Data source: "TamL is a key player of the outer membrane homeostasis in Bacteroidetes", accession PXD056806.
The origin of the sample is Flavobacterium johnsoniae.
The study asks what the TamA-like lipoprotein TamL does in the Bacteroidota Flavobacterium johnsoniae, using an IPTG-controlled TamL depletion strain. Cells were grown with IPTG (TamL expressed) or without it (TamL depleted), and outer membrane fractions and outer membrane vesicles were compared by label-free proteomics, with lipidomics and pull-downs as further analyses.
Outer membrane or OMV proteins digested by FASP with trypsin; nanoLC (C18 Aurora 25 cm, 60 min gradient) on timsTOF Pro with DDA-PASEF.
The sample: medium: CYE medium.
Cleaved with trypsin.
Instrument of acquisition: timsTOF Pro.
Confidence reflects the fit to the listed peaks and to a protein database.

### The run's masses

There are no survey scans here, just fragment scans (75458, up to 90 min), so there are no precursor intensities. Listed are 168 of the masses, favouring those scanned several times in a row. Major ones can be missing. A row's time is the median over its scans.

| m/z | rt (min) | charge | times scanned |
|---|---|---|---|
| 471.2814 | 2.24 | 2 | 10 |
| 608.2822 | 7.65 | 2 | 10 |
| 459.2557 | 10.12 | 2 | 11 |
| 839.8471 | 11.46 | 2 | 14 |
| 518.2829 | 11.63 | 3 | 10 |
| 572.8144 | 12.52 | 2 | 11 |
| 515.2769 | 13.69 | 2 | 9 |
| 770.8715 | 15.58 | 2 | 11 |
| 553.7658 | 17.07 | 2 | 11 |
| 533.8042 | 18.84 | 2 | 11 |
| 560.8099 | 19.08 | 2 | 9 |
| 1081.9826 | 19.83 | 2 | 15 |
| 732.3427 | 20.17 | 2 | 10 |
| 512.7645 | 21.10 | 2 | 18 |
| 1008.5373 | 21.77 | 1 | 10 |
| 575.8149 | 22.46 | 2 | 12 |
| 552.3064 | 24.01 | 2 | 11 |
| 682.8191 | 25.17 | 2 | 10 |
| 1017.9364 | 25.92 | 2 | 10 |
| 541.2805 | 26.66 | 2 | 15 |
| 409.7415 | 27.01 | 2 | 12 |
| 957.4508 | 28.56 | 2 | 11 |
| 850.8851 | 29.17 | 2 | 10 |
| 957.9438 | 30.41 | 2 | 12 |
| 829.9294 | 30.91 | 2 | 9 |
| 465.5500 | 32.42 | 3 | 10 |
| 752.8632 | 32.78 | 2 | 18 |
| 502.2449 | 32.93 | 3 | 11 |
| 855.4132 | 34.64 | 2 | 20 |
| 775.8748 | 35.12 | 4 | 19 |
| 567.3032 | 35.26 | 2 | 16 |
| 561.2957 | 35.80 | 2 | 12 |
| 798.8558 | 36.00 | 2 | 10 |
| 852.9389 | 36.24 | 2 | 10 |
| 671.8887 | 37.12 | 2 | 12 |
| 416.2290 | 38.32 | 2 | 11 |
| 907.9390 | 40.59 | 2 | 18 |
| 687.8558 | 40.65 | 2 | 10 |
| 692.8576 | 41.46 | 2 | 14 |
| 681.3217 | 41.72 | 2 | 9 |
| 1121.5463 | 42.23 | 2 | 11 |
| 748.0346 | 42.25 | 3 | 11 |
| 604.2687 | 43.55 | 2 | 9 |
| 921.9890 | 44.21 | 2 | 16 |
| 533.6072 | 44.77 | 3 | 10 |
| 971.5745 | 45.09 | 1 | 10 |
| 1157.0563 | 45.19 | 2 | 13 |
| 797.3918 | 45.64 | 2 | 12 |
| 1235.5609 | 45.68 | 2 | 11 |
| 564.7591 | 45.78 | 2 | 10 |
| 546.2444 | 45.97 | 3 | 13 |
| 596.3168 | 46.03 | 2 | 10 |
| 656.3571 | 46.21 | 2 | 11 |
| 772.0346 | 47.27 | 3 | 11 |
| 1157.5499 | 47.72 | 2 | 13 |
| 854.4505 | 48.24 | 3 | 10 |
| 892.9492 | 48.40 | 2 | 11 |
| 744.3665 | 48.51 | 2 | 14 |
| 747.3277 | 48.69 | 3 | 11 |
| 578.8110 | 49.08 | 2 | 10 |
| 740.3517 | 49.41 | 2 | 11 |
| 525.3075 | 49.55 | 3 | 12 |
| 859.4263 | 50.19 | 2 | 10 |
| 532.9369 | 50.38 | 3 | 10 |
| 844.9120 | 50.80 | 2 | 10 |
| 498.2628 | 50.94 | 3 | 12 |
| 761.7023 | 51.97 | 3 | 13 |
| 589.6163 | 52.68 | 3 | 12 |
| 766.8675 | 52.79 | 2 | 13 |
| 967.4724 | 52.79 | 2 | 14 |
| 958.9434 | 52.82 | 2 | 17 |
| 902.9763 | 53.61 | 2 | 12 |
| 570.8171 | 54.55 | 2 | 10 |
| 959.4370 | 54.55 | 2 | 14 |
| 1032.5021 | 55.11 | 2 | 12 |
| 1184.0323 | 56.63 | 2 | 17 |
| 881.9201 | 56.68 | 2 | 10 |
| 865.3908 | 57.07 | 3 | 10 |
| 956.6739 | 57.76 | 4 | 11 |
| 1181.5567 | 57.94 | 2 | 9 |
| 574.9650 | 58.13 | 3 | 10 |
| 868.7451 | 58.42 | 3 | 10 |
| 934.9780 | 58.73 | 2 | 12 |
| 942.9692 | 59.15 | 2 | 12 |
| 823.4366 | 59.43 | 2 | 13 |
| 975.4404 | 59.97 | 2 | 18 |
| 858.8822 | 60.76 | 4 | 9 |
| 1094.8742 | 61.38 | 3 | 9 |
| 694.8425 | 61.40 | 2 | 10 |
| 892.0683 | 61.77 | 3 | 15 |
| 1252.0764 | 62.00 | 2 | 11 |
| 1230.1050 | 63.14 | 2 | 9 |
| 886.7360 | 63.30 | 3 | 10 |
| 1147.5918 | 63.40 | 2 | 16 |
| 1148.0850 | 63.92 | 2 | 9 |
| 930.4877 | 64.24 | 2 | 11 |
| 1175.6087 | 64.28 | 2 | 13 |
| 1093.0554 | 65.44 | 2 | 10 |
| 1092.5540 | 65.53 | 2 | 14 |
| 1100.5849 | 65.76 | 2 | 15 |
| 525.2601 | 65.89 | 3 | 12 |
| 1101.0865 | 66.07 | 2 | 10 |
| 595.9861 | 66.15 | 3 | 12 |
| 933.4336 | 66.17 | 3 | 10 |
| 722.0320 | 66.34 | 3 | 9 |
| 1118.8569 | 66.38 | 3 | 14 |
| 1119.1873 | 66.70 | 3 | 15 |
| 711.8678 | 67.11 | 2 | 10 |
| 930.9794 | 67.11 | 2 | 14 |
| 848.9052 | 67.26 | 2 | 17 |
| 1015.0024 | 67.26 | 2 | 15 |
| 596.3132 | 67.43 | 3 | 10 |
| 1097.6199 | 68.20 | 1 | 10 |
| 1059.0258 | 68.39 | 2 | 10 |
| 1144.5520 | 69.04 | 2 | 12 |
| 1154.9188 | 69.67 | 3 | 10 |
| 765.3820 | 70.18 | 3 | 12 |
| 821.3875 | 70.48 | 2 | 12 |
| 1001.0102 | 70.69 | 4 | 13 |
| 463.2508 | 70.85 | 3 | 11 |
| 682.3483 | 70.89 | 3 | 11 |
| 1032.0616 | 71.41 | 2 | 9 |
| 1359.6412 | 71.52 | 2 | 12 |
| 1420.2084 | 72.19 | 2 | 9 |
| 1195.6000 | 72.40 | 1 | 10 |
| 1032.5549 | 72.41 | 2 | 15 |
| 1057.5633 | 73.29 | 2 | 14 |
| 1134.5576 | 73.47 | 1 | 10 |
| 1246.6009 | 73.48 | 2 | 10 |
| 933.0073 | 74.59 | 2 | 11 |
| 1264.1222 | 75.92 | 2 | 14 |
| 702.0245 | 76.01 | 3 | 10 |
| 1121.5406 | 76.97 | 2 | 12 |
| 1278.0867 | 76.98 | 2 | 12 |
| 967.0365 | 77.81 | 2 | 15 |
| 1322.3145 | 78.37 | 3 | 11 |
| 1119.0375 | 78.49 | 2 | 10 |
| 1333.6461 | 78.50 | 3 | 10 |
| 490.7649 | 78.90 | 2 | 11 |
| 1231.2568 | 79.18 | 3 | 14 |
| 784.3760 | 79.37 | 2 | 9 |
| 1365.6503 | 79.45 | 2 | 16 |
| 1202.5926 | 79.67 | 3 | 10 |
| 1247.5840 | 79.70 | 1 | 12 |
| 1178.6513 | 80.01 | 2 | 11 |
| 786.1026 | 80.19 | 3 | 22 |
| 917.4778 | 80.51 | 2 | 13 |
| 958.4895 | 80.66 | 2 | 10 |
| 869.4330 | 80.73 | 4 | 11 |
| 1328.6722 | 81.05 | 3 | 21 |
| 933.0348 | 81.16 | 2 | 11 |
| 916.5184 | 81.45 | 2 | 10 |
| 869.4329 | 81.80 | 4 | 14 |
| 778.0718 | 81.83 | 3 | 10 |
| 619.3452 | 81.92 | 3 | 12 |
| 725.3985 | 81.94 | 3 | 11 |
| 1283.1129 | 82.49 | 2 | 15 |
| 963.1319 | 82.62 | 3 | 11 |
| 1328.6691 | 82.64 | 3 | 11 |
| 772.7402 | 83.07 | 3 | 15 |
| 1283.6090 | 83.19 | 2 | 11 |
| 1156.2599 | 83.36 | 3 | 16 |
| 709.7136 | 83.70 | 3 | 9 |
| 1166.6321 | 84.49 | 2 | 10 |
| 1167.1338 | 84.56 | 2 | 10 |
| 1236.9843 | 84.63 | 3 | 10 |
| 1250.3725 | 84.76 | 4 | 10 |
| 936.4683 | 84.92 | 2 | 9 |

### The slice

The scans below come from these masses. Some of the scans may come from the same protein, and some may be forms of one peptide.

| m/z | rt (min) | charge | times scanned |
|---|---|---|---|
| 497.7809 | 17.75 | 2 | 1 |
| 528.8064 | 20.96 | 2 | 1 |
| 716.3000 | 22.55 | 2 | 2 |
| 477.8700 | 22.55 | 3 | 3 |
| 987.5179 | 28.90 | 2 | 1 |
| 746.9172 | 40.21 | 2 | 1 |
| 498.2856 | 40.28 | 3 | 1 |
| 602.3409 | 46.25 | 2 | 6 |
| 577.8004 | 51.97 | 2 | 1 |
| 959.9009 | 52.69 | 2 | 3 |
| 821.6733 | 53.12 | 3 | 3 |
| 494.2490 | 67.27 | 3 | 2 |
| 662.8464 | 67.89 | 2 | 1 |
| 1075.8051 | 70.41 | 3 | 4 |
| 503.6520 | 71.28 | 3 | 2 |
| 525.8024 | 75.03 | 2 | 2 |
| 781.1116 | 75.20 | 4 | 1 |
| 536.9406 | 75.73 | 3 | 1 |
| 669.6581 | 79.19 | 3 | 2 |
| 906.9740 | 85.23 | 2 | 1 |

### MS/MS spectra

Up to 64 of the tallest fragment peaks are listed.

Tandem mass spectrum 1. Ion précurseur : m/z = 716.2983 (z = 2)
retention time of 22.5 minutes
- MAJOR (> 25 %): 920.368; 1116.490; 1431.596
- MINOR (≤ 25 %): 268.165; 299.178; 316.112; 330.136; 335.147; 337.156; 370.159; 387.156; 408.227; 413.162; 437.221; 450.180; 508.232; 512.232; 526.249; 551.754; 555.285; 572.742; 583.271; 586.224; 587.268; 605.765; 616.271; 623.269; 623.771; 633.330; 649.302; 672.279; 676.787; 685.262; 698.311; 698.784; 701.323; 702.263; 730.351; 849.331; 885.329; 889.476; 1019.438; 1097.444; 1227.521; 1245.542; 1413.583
Peptide call: GEEPVAFDHDC(+57.02)R
Chance of being right: 0.99
Marked peaks: int(PVA) = 268.165 | b3 = 316.112 | y2 = 335.147 | b4 = 413.162 | y3 = 450.180 | b5 = 512.232 | b6 = 583.271 | y10(2+) = 623.269 | y5 = 702.263 | b7 = 730.351 | y6 = 849.331 | y7 = 920.368 | y8 = 1019.438 | b10 = 1097.444 | y9 = 1116.490 | y10-H2O = 1227.521 | y10 = 1245.542 | parent = 1431.596

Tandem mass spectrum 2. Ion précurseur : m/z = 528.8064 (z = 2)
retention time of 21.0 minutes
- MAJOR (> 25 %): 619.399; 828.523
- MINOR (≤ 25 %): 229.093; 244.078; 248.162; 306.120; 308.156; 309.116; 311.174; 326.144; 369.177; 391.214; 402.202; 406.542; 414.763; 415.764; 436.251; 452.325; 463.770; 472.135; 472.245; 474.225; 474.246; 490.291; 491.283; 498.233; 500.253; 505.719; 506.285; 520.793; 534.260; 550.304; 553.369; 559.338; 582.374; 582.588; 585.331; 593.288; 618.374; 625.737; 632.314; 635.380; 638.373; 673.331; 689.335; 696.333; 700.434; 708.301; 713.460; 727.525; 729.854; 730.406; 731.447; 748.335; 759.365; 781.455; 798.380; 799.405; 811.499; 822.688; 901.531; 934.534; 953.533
Peptide call: NNPLKLETK
Chance of being right: 0.99
Marked peaks: b2 = 229.093 | y2 = 248.162 | b3-NH3 = 309.116 | b3 = 326.144 | y7(2+) = 414.763 | int(PLKL) = 452.325 | y4 = 490.291 | b5-NH3 = 550.304 | y5 = 618.374 | y6-H2O = 713.460 | y7-NH3 = 811.499 | y7 = 828.523

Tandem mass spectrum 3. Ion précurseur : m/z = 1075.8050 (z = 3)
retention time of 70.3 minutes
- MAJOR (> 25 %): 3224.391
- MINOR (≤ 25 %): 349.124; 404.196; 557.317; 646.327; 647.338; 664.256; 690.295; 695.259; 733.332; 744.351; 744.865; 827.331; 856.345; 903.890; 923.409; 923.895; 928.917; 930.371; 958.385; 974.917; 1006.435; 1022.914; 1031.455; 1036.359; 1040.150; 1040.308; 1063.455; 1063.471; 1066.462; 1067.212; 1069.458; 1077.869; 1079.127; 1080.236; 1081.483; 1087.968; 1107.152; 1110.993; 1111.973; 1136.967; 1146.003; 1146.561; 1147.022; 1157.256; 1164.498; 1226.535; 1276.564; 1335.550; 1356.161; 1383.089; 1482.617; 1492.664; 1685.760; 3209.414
Peptide call: VLNMVHQMDLEGFGNC(+57.02)TN(+0.98)TGAC(+57.02)EIEC(+57.02)PK
Chance of being right: 0.60
Other possibilities: VLNMVHQMDLEGFGNC(+57.02)TNTGAC(+57.02)EIEC(+57.02)PK at M+1 (0.15); VLNMVHQMDLEGFGN(+0.98)C(+57.02)TNTGAC(+57.02)EIEC(+57.02)PK (0.10)
Marked peaks (top candidate): y3 = 404.196 | b5 = 557.317 | y5 = 646.327 | y15(2+) = 856.345 | b16(2+) = 923.409 | y17(2+) = 958.385 | y8 = 1006.435 | y18(2+) = 1022.914 | b18(2+) = 1031.455 | y9 = 1063.455 | y20(2+) = 1136.967 | b21(2+) = 1146.003 | y10 = 1164.498 | b26-H2O(2+) = 1482.617 | b15 = 1685.760

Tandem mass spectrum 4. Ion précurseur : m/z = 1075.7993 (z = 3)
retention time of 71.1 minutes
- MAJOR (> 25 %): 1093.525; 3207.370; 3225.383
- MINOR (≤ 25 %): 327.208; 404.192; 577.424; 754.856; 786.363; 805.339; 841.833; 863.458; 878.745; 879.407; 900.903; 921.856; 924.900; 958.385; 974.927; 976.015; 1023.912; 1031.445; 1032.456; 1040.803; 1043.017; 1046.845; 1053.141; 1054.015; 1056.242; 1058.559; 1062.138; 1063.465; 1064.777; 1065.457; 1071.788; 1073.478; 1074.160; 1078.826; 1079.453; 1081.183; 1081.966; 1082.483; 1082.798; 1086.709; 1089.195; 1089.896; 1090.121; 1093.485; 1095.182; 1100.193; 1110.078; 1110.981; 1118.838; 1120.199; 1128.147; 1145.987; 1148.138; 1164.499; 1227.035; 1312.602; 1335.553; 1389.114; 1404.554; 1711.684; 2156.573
Peptide call: VLNMVHQMDLEGFGN(+0.98)C(+57.02)TNTGAC(+57.02)EIEC(+57.02)PK
Chance of being right: 0.50
Other possibilities: VLNMVHQMDLEGFGNC(+57.02)TN(+0.98)TGAC(+57.02)EIEC(+57.02)PK (0.40)
Positional isomers that this scan does not fully resolve.
Marked peaks (top candidate): b3 = 327.208 | y3 = 404.192 | b14(2+) = 786.363 | y17(2+) = 958.385 | b18(2+) = 1031.445 | y9 = 1063.465 | y19(2+) = 1079.453 | b19(2+) = 1081.966 | b21(2+) = 1145.987 | y10 = 1164.499 | y15 = 1711.684 | parent = 3225.383

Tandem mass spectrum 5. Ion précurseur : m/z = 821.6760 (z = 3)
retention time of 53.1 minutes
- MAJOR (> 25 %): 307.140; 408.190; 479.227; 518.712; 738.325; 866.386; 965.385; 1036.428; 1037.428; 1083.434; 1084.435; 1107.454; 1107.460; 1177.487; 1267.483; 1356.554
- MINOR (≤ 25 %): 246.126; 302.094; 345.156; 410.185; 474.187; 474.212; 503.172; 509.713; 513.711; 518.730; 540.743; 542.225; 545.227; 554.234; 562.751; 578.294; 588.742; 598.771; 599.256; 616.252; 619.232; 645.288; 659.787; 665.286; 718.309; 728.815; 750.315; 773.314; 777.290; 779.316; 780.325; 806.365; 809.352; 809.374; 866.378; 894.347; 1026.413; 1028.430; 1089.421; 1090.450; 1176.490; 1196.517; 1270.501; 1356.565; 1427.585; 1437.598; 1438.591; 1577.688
Peptide call: DDADKSFDAAAC(+57.02)IGC(+57.02)GAC(+57.02)VATC(+57.02)K
Chance of being right: 0.99
Marked peaks: b3 = 302.094 | y2 = 307.140 | int(AC(+57.02)I) = 345.156 | y3 = 408.190 | b9-H2O(2+) = 474.187 | y4 = 479.227 | b10-H2O(2+) = 509.713 | y9(2+) = 513.711 | b10(2+) = 518.712 | y10(2+) = 542.225 | b5 = 545.227 | b11(2+) = 554.234 | y5 = 578.294 | y11(2+) = 598.771 | y6 = 738.325 | b7 = 779.316 | y7 = 809.374 | y8 = 866.386 | b8 = 894.347 | b9 = 965.385 | y9 = 1026.413 | b20(2+) = 1028.430 | b10 = 1036.428 | y10 = 1083.434 | b11-NH3 = 1090.450 | b11 = 1107.460 | y11 = 1196.517 | b12 = 1267.483 | y12 = 1356.554 | y13 = 1427.585 | b14 = 1437.598 | b14 isotope = 1438.591

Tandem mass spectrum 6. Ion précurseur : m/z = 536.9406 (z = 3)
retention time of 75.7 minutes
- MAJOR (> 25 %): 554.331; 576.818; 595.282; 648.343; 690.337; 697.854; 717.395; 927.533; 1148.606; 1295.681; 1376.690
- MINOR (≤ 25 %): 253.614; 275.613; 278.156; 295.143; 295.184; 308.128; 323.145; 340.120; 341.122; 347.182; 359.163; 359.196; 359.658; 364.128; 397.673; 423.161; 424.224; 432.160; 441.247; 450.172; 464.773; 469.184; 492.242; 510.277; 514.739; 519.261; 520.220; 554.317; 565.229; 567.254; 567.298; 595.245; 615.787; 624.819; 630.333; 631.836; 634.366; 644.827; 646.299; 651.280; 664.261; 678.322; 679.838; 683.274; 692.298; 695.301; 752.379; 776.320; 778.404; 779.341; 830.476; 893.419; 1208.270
Peptide call: DVQDHSPIYIFFK
Chance of being right: 0.99
Marked peaks: y5(2+) = 359.196 | y3-NH3 = 424.224 | y3 = 441.247 | y4 = 554.331 | b5 = 595.245 | y10-H2O(2+) = 624.819 | b6-H2O = 664.261 | y11(2+) = 697.854 | y5 = 717.395 | y6 = 830.476 | y7 = 927.533 | y11-H2O = 1376.690

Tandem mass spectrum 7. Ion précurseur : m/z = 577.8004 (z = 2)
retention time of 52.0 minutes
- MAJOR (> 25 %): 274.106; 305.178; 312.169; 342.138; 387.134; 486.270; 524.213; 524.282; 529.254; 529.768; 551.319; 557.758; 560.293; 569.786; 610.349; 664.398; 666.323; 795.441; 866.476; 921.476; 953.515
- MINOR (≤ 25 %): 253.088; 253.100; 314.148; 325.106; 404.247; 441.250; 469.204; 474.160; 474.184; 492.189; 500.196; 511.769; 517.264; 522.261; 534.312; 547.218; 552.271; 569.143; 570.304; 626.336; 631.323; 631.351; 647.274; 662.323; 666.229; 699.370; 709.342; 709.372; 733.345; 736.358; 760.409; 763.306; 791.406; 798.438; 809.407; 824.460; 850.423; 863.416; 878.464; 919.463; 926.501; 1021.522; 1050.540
Peptide call: NSSAMLFVSAK
Chance of being right: 0.99
Marked peaks: y3 = 305.178 | b4-H2O = 342.138 | y4 = 404.247 | b5-NH3 = 474.160 | y10-H2O(2+) = 511.769 | y5 = 551.319 | y6 = 664.398 | b7-H2O = 733.345 | y7 = 795.441 | b8 = 850.423 | y8 = 866.476 | y9 = 953.515

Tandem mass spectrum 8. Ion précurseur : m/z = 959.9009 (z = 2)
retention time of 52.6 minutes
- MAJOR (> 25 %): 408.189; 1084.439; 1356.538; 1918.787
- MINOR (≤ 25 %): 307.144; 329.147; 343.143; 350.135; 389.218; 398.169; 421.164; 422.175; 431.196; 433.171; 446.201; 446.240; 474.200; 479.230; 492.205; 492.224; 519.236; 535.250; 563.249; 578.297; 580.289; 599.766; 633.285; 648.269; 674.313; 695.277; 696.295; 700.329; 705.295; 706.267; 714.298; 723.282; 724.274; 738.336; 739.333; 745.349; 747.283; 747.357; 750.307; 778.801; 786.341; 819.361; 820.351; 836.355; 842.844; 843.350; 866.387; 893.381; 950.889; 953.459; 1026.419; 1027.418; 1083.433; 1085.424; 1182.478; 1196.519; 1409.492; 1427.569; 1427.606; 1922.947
Compared with scan 5, this peptide measures about 544.22 Da lighter. Shared peaks include that scan's y5, y6, y8, y9, y10, y11, y12 and y13. Moved by the same mass: that scan's b8 to 350.135 (b3 here), b9 to 421.164 (b4 here), b10 to 492.205 (b5 here), b11 to 563.249 (b6 here), b14 to 893.381 (b9 here).
Peptide call: SFDAAAC(+57.02)IGC(+57.02)GAC(+57.02)VATC(+57.02)K
Chance of being right: 0.99
Marked peaks: y2 = 307.144 | int(DAAA) = 329.147 | b3 = 350.135 | y3 = 408.189 | b4 = 421.164 | b5-H2O = 474.200 | y4 = 479.230 | b5 = 492.205 | a6 = 535.250 | b6 = 563.249 | y5 = 578.297 | a7 = 695.277 | y13-H2O(2+) = 705.295 | y13(2+) = 714.298 | b7 = 723.282 | y6 = 738.336 | b8 = 836.355 | y16(2+) = 842.844 | y16(2+) isotope = 843.350 | y8 = 866.387 | b9 = 893.381 | parent-H2O(2+) = 950.889 | y9 = 1026.419 | y9 isotope = 1027.418 | y10 = 1083.433 | y10 isotope = 1084.439 | y11 = 1196.519 | y12 = 1356.538 | y13 = 1427.606 | parent = 1918.787

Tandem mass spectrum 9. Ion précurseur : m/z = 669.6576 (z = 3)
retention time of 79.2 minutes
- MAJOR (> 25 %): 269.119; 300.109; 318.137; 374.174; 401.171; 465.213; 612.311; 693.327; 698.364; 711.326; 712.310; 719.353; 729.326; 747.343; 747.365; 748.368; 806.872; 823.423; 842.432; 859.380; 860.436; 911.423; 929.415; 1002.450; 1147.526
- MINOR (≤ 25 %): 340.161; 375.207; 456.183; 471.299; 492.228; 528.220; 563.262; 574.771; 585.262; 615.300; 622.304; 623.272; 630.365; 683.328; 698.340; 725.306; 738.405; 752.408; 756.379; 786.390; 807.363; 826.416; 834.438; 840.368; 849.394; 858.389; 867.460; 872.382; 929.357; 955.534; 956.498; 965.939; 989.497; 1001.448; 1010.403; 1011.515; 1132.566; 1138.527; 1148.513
Peptide call: SSETTQLLFAAC(+57.02)FFQEK
Chance of being right: 0.90
Marked peaks: y7(2+) = 465.213 | y8-NH3(2+) = 492.228 | y10-NH3(2+) = 622.304 | y5 = 698.340 | a7 = 719.353 | b7 = 747.343 | y6-H2O = 840.368 | b8-H2O = 842.432 | y6 = 858.389 | b8 = 860.436 | y7-H2O = 911.423 | y7 = 929.415 | b9-H2O = 989.497 | b11-NH3 = 1132.566 | y9 = 1147.526

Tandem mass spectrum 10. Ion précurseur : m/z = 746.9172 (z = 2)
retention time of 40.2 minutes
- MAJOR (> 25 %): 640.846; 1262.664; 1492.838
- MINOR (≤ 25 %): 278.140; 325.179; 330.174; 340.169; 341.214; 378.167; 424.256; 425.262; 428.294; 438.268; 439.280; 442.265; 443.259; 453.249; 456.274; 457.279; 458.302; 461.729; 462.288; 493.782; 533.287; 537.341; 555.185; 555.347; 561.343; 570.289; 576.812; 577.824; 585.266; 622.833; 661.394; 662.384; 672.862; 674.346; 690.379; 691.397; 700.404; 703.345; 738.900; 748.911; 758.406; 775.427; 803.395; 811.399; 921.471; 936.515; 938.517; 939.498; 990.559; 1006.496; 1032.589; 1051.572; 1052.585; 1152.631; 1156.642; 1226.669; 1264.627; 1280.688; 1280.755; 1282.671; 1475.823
Peptide call: IVQTLYNTVADKK
Chance of being right: 0.90
Marked peaks: b3 = 341.214 | b4-H2O = 424.256 | b4 = 442.265 | y4-H2O = 443.259 | b5-H2O = 537.341 | b5 = 555.347 | y10(2+) = 576.812 | y11(2+) = 640.846 | y6 = 661.394 | y12(2+) = 690.379 | b6-H2O = 700.404 | y7-NH3 = 758.406 | y7 = 775.427 | y8-NH3 = 921.471 | b9 = 1032.589 | y9 = 1051.572 | y10 = 1152.631 | y11-H2O = 1262.664 | y11 = 1280.688 | parent = 1492.838

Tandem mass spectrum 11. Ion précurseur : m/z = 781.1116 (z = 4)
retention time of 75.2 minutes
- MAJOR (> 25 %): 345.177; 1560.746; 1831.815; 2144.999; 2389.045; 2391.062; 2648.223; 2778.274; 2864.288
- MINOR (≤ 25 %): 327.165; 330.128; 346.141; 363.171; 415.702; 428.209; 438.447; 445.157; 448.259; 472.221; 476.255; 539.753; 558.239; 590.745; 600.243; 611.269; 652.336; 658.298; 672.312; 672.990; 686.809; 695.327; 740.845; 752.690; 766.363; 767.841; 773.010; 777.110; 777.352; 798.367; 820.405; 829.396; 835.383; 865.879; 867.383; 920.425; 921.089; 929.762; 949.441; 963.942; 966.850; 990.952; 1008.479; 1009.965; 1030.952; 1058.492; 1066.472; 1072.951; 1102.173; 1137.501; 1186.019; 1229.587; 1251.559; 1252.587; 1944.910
Peptide call: SGLSQFLDEEALTADHDTLEEYHFEPK
Chance of being right: 0.99
Marked peaks: b4-H2O = 327.165 | int(EEA) = 330.128 | b4 = 345.177 | int(DEEA) = 445.157 | y8(2+) = 539.753 | y15(3+) = 611.269 | y11-H2O(2+) = 695.327 | y6 = 820.405 | y14(2+) = 865.879 | y7 = 949.441 | y16-H2O(2+) = 963.942 | y17(2+) = 1008.479 | y19(2+) = 1137.501 | y20-H2O(2+) = 1186.019 | y21(2+) = 1251.559 | y15 = 1831.815 | y16 = 1944.910 | y18 = 2144.999 | y20 = 2389.045 | y24 = 2864.288

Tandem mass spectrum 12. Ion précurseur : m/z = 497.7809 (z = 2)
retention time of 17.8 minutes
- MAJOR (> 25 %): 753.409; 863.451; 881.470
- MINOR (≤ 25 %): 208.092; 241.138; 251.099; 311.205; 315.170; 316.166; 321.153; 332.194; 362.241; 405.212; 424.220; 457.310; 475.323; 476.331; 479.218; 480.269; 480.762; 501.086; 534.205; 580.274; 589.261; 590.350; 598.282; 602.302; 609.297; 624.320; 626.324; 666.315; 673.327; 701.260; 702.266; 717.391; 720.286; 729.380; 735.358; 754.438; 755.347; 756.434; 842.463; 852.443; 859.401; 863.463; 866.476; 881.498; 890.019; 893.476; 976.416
Peptide call: LQYDLSKK
Chance of being right: 0.99
Marked peaks: y3 = 362.241 | b3 = 405.212 | y4-H2O = 457.310 | y4 = 475.323 | y5 = 590.350 | y6 = 753.409 | y7-H2O = 863.463 | y7 = 881.470

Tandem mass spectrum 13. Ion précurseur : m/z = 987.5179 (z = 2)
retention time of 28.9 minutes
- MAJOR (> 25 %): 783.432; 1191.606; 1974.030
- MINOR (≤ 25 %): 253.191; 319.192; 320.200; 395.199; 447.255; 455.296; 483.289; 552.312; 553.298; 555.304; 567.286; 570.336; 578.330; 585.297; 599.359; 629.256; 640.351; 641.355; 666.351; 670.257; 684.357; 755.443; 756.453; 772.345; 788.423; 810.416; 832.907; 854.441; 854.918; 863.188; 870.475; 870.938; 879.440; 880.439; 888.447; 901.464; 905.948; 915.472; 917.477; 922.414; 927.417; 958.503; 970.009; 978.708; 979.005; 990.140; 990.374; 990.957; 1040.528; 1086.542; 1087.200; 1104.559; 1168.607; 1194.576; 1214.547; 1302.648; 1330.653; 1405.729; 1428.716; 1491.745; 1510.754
Peptide call: VVANVSNVSSTQNQVQTAK
Chance of being right: 0.99
Marked peaks: y3 = 319.192 | y4 = 447.255 | a5 = 455.296 | b5 = 483.289 | b6-H2O = 552.312 | b6-NH3 = 553.298 | b7-H2O = 666.351 | b7 = 684.357 | a8 = 755.443 | b8 = 783.432 | y7 = 788.423 | b9 = 870.475 | y17-H2O(2+) = 879.440 | y17(2+) = 888.447 | parent-NH3(2+) = 979.005 | b11-H2O = 1040.528 | y10-H2O = 1086.542 | y10 = 1104.559 | b12-H2O = 1168.607 | y11 = 1191.606 | b14 = 1428.716 | y14 = 1491.745 | b15-NH3 = 1510.754 | parent = 1974.030

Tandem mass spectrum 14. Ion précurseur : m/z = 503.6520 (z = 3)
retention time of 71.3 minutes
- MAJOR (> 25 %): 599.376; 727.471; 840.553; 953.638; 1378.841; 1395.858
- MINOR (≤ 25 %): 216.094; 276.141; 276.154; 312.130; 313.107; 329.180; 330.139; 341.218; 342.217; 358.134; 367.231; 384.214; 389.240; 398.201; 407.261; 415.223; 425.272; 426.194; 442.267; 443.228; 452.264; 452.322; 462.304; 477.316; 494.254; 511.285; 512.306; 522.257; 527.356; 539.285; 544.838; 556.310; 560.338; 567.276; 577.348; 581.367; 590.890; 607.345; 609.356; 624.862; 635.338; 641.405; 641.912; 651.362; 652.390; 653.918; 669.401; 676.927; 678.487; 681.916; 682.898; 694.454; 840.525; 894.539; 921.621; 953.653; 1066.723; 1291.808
Peptide call: INTNLLIKPLLEK
Chance of being right: 0.99
Marked peaks: y2 = 276.154 | int(NTN-H2O) = 312.130 | b3 = 329.180 | int(NTN) = 330.139 | int(NLL) = 341.218 | y3 = 389.240 | b4-NH3 = 426.194 | int(TNLL) = 442.267 | b4 = 443.228 | int(LIKP) = 452.322 | y8(2+) = 477.316 | b5-NH3 = 539.285 | b5 = 556.310 | y5-H2O = 581.367 | y10(2+) = 590.890 | y5 = 599.376 | y11(2+) = 641.405 | y11(2+) isotope = 641.912 | b6 = 669.401 | b12(2+) = 681.916 | y6 = 727.471 | y7 = 840.553 | y8 = 953.638 | y9 = 1066.723 | y12-NH3 = 1378.841 | y12 = 1395.858

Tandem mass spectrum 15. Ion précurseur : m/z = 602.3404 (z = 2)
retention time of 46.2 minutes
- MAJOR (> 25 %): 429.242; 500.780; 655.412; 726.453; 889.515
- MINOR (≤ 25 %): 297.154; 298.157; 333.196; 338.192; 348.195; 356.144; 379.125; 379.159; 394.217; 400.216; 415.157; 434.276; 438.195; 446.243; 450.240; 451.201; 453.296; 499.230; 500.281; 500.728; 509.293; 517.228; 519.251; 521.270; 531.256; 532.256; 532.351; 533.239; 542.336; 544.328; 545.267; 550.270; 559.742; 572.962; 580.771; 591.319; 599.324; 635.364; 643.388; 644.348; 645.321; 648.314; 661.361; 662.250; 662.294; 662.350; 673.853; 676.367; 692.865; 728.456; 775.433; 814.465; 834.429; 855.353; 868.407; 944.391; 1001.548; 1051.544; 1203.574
Peptide call: VSQYALLPQGK
Chance of being right: 0.99
Marked peaks: b3-H2O = 297.154 | int(SQY) = 379.159 | y4 = 429.242 | y9-NH3(2+) = 500.780 | y9(2+) = 509.293 | b5-H2O = 531.256 | y5 = 542.336 | b6-H2O = 644.348 | b6-NH3 = 645.321 | y6 = 655.412 | b6 = 662.350 | y7 = 726.453 | b7 = 775.433 | y8 = 889.515

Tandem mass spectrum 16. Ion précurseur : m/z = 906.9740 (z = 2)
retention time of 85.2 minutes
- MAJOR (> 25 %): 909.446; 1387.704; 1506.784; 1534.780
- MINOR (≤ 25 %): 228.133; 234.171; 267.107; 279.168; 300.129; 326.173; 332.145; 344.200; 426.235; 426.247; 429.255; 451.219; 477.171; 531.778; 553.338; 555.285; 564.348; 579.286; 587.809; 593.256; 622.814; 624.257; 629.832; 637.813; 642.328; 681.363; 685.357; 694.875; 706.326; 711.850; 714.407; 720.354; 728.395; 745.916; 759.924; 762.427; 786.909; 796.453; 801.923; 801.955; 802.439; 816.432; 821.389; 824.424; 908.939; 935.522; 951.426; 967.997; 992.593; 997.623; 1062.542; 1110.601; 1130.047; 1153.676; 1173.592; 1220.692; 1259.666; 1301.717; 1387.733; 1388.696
Peptide call: DVTYNLDKLPVEFIF
Chance of being right: 0.99
Marked peaks: y2 = 279.168 | int(PVE) = 326.173 | y3 = 426.235 | b9(2+) = 531.778 | y4 = 555.285 | b5 = 593.256 | b11(2+) = 629.832 | b12-H2O(2+) = 685.357 | b14(2+) = 824.424 | y8 = 992.593 | b9 = 1062.542 | y10 = 1220.692 | b12 = 1387.704 | b12 isotope = 1388.696 | a13 = 1506.784 | b13 = 1534.780

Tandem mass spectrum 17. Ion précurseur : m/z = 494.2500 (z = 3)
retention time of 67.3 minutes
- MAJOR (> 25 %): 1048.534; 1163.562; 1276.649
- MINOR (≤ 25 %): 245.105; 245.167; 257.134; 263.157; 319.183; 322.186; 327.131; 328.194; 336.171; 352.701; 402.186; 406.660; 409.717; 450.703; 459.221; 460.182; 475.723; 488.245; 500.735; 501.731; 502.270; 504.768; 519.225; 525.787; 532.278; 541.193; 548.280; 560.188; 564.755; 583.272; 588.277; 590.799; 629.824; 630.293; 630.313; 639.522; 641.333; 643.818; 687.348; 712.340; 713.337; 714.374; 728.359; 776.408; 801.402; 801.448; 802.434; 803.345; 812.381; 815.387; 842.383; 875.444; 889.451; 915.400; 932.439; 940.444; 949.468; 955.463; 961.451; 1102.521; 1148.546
Peptide call: GFLDVMNRPEFR
Chance of being right: 0.99
Marked peaks: y2 = 322.186 | y5(2+) = 352.701 | y6(2+) = 409.717 | int(DVMN) = 460.182 | parent-H2O(3+) = 488.245 | b5 = 532.278 | y4 = 548.280 | y10-H2O(2+) = 629.824 | y10-NH3(2+) = 630.313 | y5-NH3 = 687.348 | y6-NH3 = 801.402 | y7-NH3 = 932.439 | y7 = 949.468 | y8 = 1048.534 | y9 = 1163.562 | y10 = 1276.649

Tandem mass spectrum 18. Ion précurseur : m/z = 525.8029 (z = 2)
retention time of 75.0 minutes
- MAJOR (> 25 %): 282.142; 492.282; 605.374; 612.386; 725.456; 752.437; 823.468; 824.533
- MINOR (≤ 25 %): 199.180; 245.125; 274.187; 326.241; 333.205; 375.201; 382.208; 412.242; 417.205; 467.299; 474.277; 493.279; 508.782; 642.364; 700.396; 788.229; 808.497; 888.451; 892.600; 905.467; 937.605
Peptide call: NLAFLPFTK
Chance of being right: 0.99
Marked peaks: b3-NH3 = 282.142 | y7(2+) = 412.242 | y4-H2O = 474.277 | y4 = 492.282 | y5 = 605.374 | y6 = 752.437 | y7 = 823.468

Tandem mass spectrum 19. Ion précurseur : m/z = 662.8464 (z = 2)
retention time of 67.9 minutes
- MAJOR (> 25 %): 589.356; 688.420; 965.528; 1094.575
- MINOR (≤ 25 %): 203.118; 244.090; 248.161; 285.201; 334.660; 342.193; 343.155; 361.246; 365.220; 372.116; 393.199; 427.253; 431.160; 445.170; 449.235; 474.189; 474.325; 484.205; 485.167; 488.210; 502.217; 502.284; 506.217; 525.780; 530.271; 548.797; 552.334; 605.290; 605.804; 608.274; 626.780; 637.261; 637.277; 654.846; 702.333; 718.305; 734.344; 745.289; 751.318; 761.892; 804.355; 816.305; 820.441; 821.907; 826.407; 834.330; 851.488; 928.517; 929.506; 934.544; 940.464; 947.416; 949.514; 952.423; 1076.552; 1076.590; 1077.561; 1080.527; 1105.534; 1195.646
Peptide call: MVENYVDILTK
Chance of being right: 0.99
Marked peaks: a2 = 203.118 | y2 = 248.161 | y3 = 361.246 | y4 = 474.325 | y5 = 589.356 | b5 = 637.261 | y6 = 688.420 | b7-NH3 = 834.330 | y7 = 851.488 | b8-NH3 = 947.416 | y8 = 965.528 | y9-H2O = 1076.552 | y9-NH3 = 1077.561 | y9 = 1094.575

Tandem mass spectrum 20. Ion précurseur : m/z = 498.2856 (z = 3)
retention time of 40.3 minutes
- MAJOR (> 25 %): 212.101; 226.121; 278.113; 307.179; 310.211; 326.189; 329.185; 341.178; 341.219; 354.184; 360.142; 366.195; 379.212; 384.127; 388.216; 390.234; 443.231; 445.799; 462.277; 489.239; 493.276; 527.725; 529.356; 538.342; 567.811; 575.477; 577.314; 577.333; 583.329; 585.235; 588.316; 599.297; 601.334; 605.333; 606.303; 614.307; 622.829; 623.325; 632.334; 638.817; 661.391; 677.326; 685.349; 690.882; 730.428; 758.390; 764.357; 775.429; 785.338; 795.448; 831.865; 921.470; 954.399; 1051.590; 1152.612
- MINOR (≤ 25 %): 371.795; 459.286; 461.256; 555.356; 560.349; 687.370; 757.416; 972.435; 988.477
Same neutral mass as scan 10, in a different charge state and at about the same time. The peaks in common include that scan's b3, b5, y6, y7, y9 and y10.
Peptide call: IVQTLYNTVADKK
Chance of being right: 0.99
Marked peaks: int(VQT) = 329.185 | b3 = 341.219 | y7-H2O(2+) = 379.212 | y7(2+) = 388.216 | y3 = 390.234 | b5 = 555.356 | y5 = 560.349 | y10-H2O(2+) = 567.811 | y11-NH3(2+) = 632.334 | y6 = 661.391 | y7-H2O = 757.416 | y7-NH3 = 758.390 | y7 = 775.429 | y8-NH3 = 921.470 | y9 = 1051.590 | y10 = 1152.612

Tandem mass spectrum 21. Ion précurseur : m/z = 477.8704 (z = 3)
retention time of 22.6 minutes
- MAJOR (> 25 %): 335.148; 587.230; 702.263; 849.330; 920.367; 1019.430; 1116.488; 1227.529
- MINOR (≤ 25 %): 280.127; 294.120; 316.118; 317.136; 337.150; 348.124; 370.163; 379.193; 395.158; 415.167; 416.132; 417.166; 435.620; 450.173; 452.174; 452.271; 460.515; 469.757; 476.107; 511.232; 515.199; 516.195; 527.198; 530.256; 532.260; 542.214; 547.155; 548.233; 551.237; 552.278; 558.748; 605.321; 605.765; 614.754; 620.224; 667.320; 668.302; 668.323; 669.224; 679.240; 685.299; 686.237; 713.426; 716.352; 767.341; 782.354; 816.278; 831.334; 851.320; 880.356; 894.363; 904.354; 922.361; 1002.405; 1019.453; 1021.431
The same neutral mass as scan 1, in a different charge state and at about the same time. Recurring here: scan 1's b3, y2, y3, y5, y6, y7, y8 and y9.
Peptide call: GEEPVAFDHDC(+57.02)R
Chance of being right: 0.99
Marked peaks: y4(2+) = 294.120 | b3 = 316.118 | y2 = 335.148 | b4-H2O = 395.158 | y3 = 450.173 | y7-NH3(2+) = 452.174 | int(PVAFD) = 530.256 | y9(2+) = 558.748 | y4 = 587.230 | y10-NH3(2+) = 614.754 | int(PVAFDH) = 667.320 | y5 = 702.263 | y6 = 849.330 | y7 = 920.367 | y8-NH3 = 1002.405 | y8 = 1019.430 | y9 = 1116.488 | y10-H2O = 1227.529

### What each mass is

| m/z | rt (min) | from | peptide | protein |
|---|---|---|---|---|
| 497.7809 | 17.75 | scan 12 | LQYDLSKK | Outer membrane protein beta-barrel domain-containing protein (A0A1M6WKS6) |
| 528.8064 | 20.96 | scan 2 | NNPLKLETK | Glucose/sorbosone dehydrogenase-like protein (A5FMV9) |
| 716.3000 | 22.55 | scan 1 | GEEPVAFDHDC(+57.02)R | Succinate dehydrogenase / fumarate reductase iron-sulfur subunit (A0A1M6NXJ4) |
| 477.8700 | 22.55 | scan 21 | GEEPVAFDHDC(+57.02)R | Succinate dehydrogenase / fumarate reductase iron-sulfur subunit (A0A1M6NXJ4) |
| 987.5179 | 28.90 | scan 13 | VVANVSNVSSTQNQVQTAK | HlyD family secretion protein (A0A1M5G416) |
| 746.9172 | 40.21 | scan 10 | IVQTLYNTVADKK | UDP-glucose 6-dehydrogenase (A5FN20) |
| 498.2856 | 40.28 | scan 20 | IVQTLYNTVADKK | UDP-glucose 6-dehydrogenase (A5FN20) |
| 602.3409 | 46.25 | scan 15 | VSQYALLPQGK | Succinate dehydrogenase / fumarate reductase iron-sulfur subunit (A0A1M6NXJ4) |
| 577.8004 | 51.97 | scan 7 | NSSAMLFVSAK | Succinate dehydrogenase / fumarate reductase iron-sulfur subunit (A0A1M6NXJ4) |
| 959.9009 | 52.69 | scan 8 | SFDAAAC(+57.02)IGC(+57.02)GAC(+57.02)VATC(+57.02)K | Succinate dehydrogenase / fumarate reductase iron-sulfur subunit (A0A1M6NXJ4) |
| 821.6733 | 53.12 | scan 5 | DDADKSFDAAAC(+57.02)IGC(+57.02)GAC(+57.02)VATC(+57.02)K | Succinate dehydrogenase / fumarate reductase iron-sulfur subunit (A0A1M6NXJ4) |
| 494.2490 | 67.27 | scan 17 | GFLDVMNRPEFR | WGR domain protein (A5FAP3) |
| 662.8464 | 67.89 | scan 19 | MVENYVDILTK | WGR domain protein (A5FAP3) |
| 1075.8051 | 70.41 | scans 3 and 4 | VLNMVHQMDLEGFGNC(+57.02)TN(+0.98)TGAC(+57.02)EIEC(+57.02)PK (modification uncertain) | Succinate dehydrogenase / fumarate reductase iron-sulfur subunit (A0A1M6NXJ4) |
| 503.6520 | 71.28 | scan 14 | INTNLLIKPLLEK | WGR domain protein (A5FAP3) |
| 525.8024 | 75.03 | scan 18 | NLAFLPFTK | Hypothetical lipoprotein (A5FE54) |
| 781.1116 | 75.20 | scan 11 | SGLSQFLDEEALTADHDTLEEYHFEPK | WGR domain protein (A5FAP3) |
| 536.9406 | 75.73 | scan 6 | DVQDHSPIYIFFK | Hypothetical lipoprotein (A5FE54) |
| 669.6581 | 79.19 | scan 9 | SSETTQLLFAAC(+57.02)FFQEK | WGR domain protein (A5FAP3) |
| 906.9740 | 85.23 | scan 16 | DVTYNLDKLPVEFIF | Hypothetical lipoprotein (A5FE54) |

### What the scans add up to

- Scans 1, 3, 4, 5, 7, 8, 15 and 21: 6 peptides of Succinate dehydrogenase / fumarate reductase iron-sulfur subunit (SAMN05444388_109144, A0A1M6NXJ4). These scans cover residues 48-59, 149-193 and 200-227 of its 248 residues.
- Scans 6, 16 and 18: 3 peptides of Hypothetical lipoprotein (Fjoh_3496, A5FE54). These scans cover residues 33-45, 114-122 and 196-210 of its 210 residues.
- Scans 9, 11, 14, 17 and 19: 5 peptides of WGR domain protein (Fjoh_4733, A5FAP3). These scans cover residues 489-515, 616-628, 876-904 and 989-999 of its 1030 residues.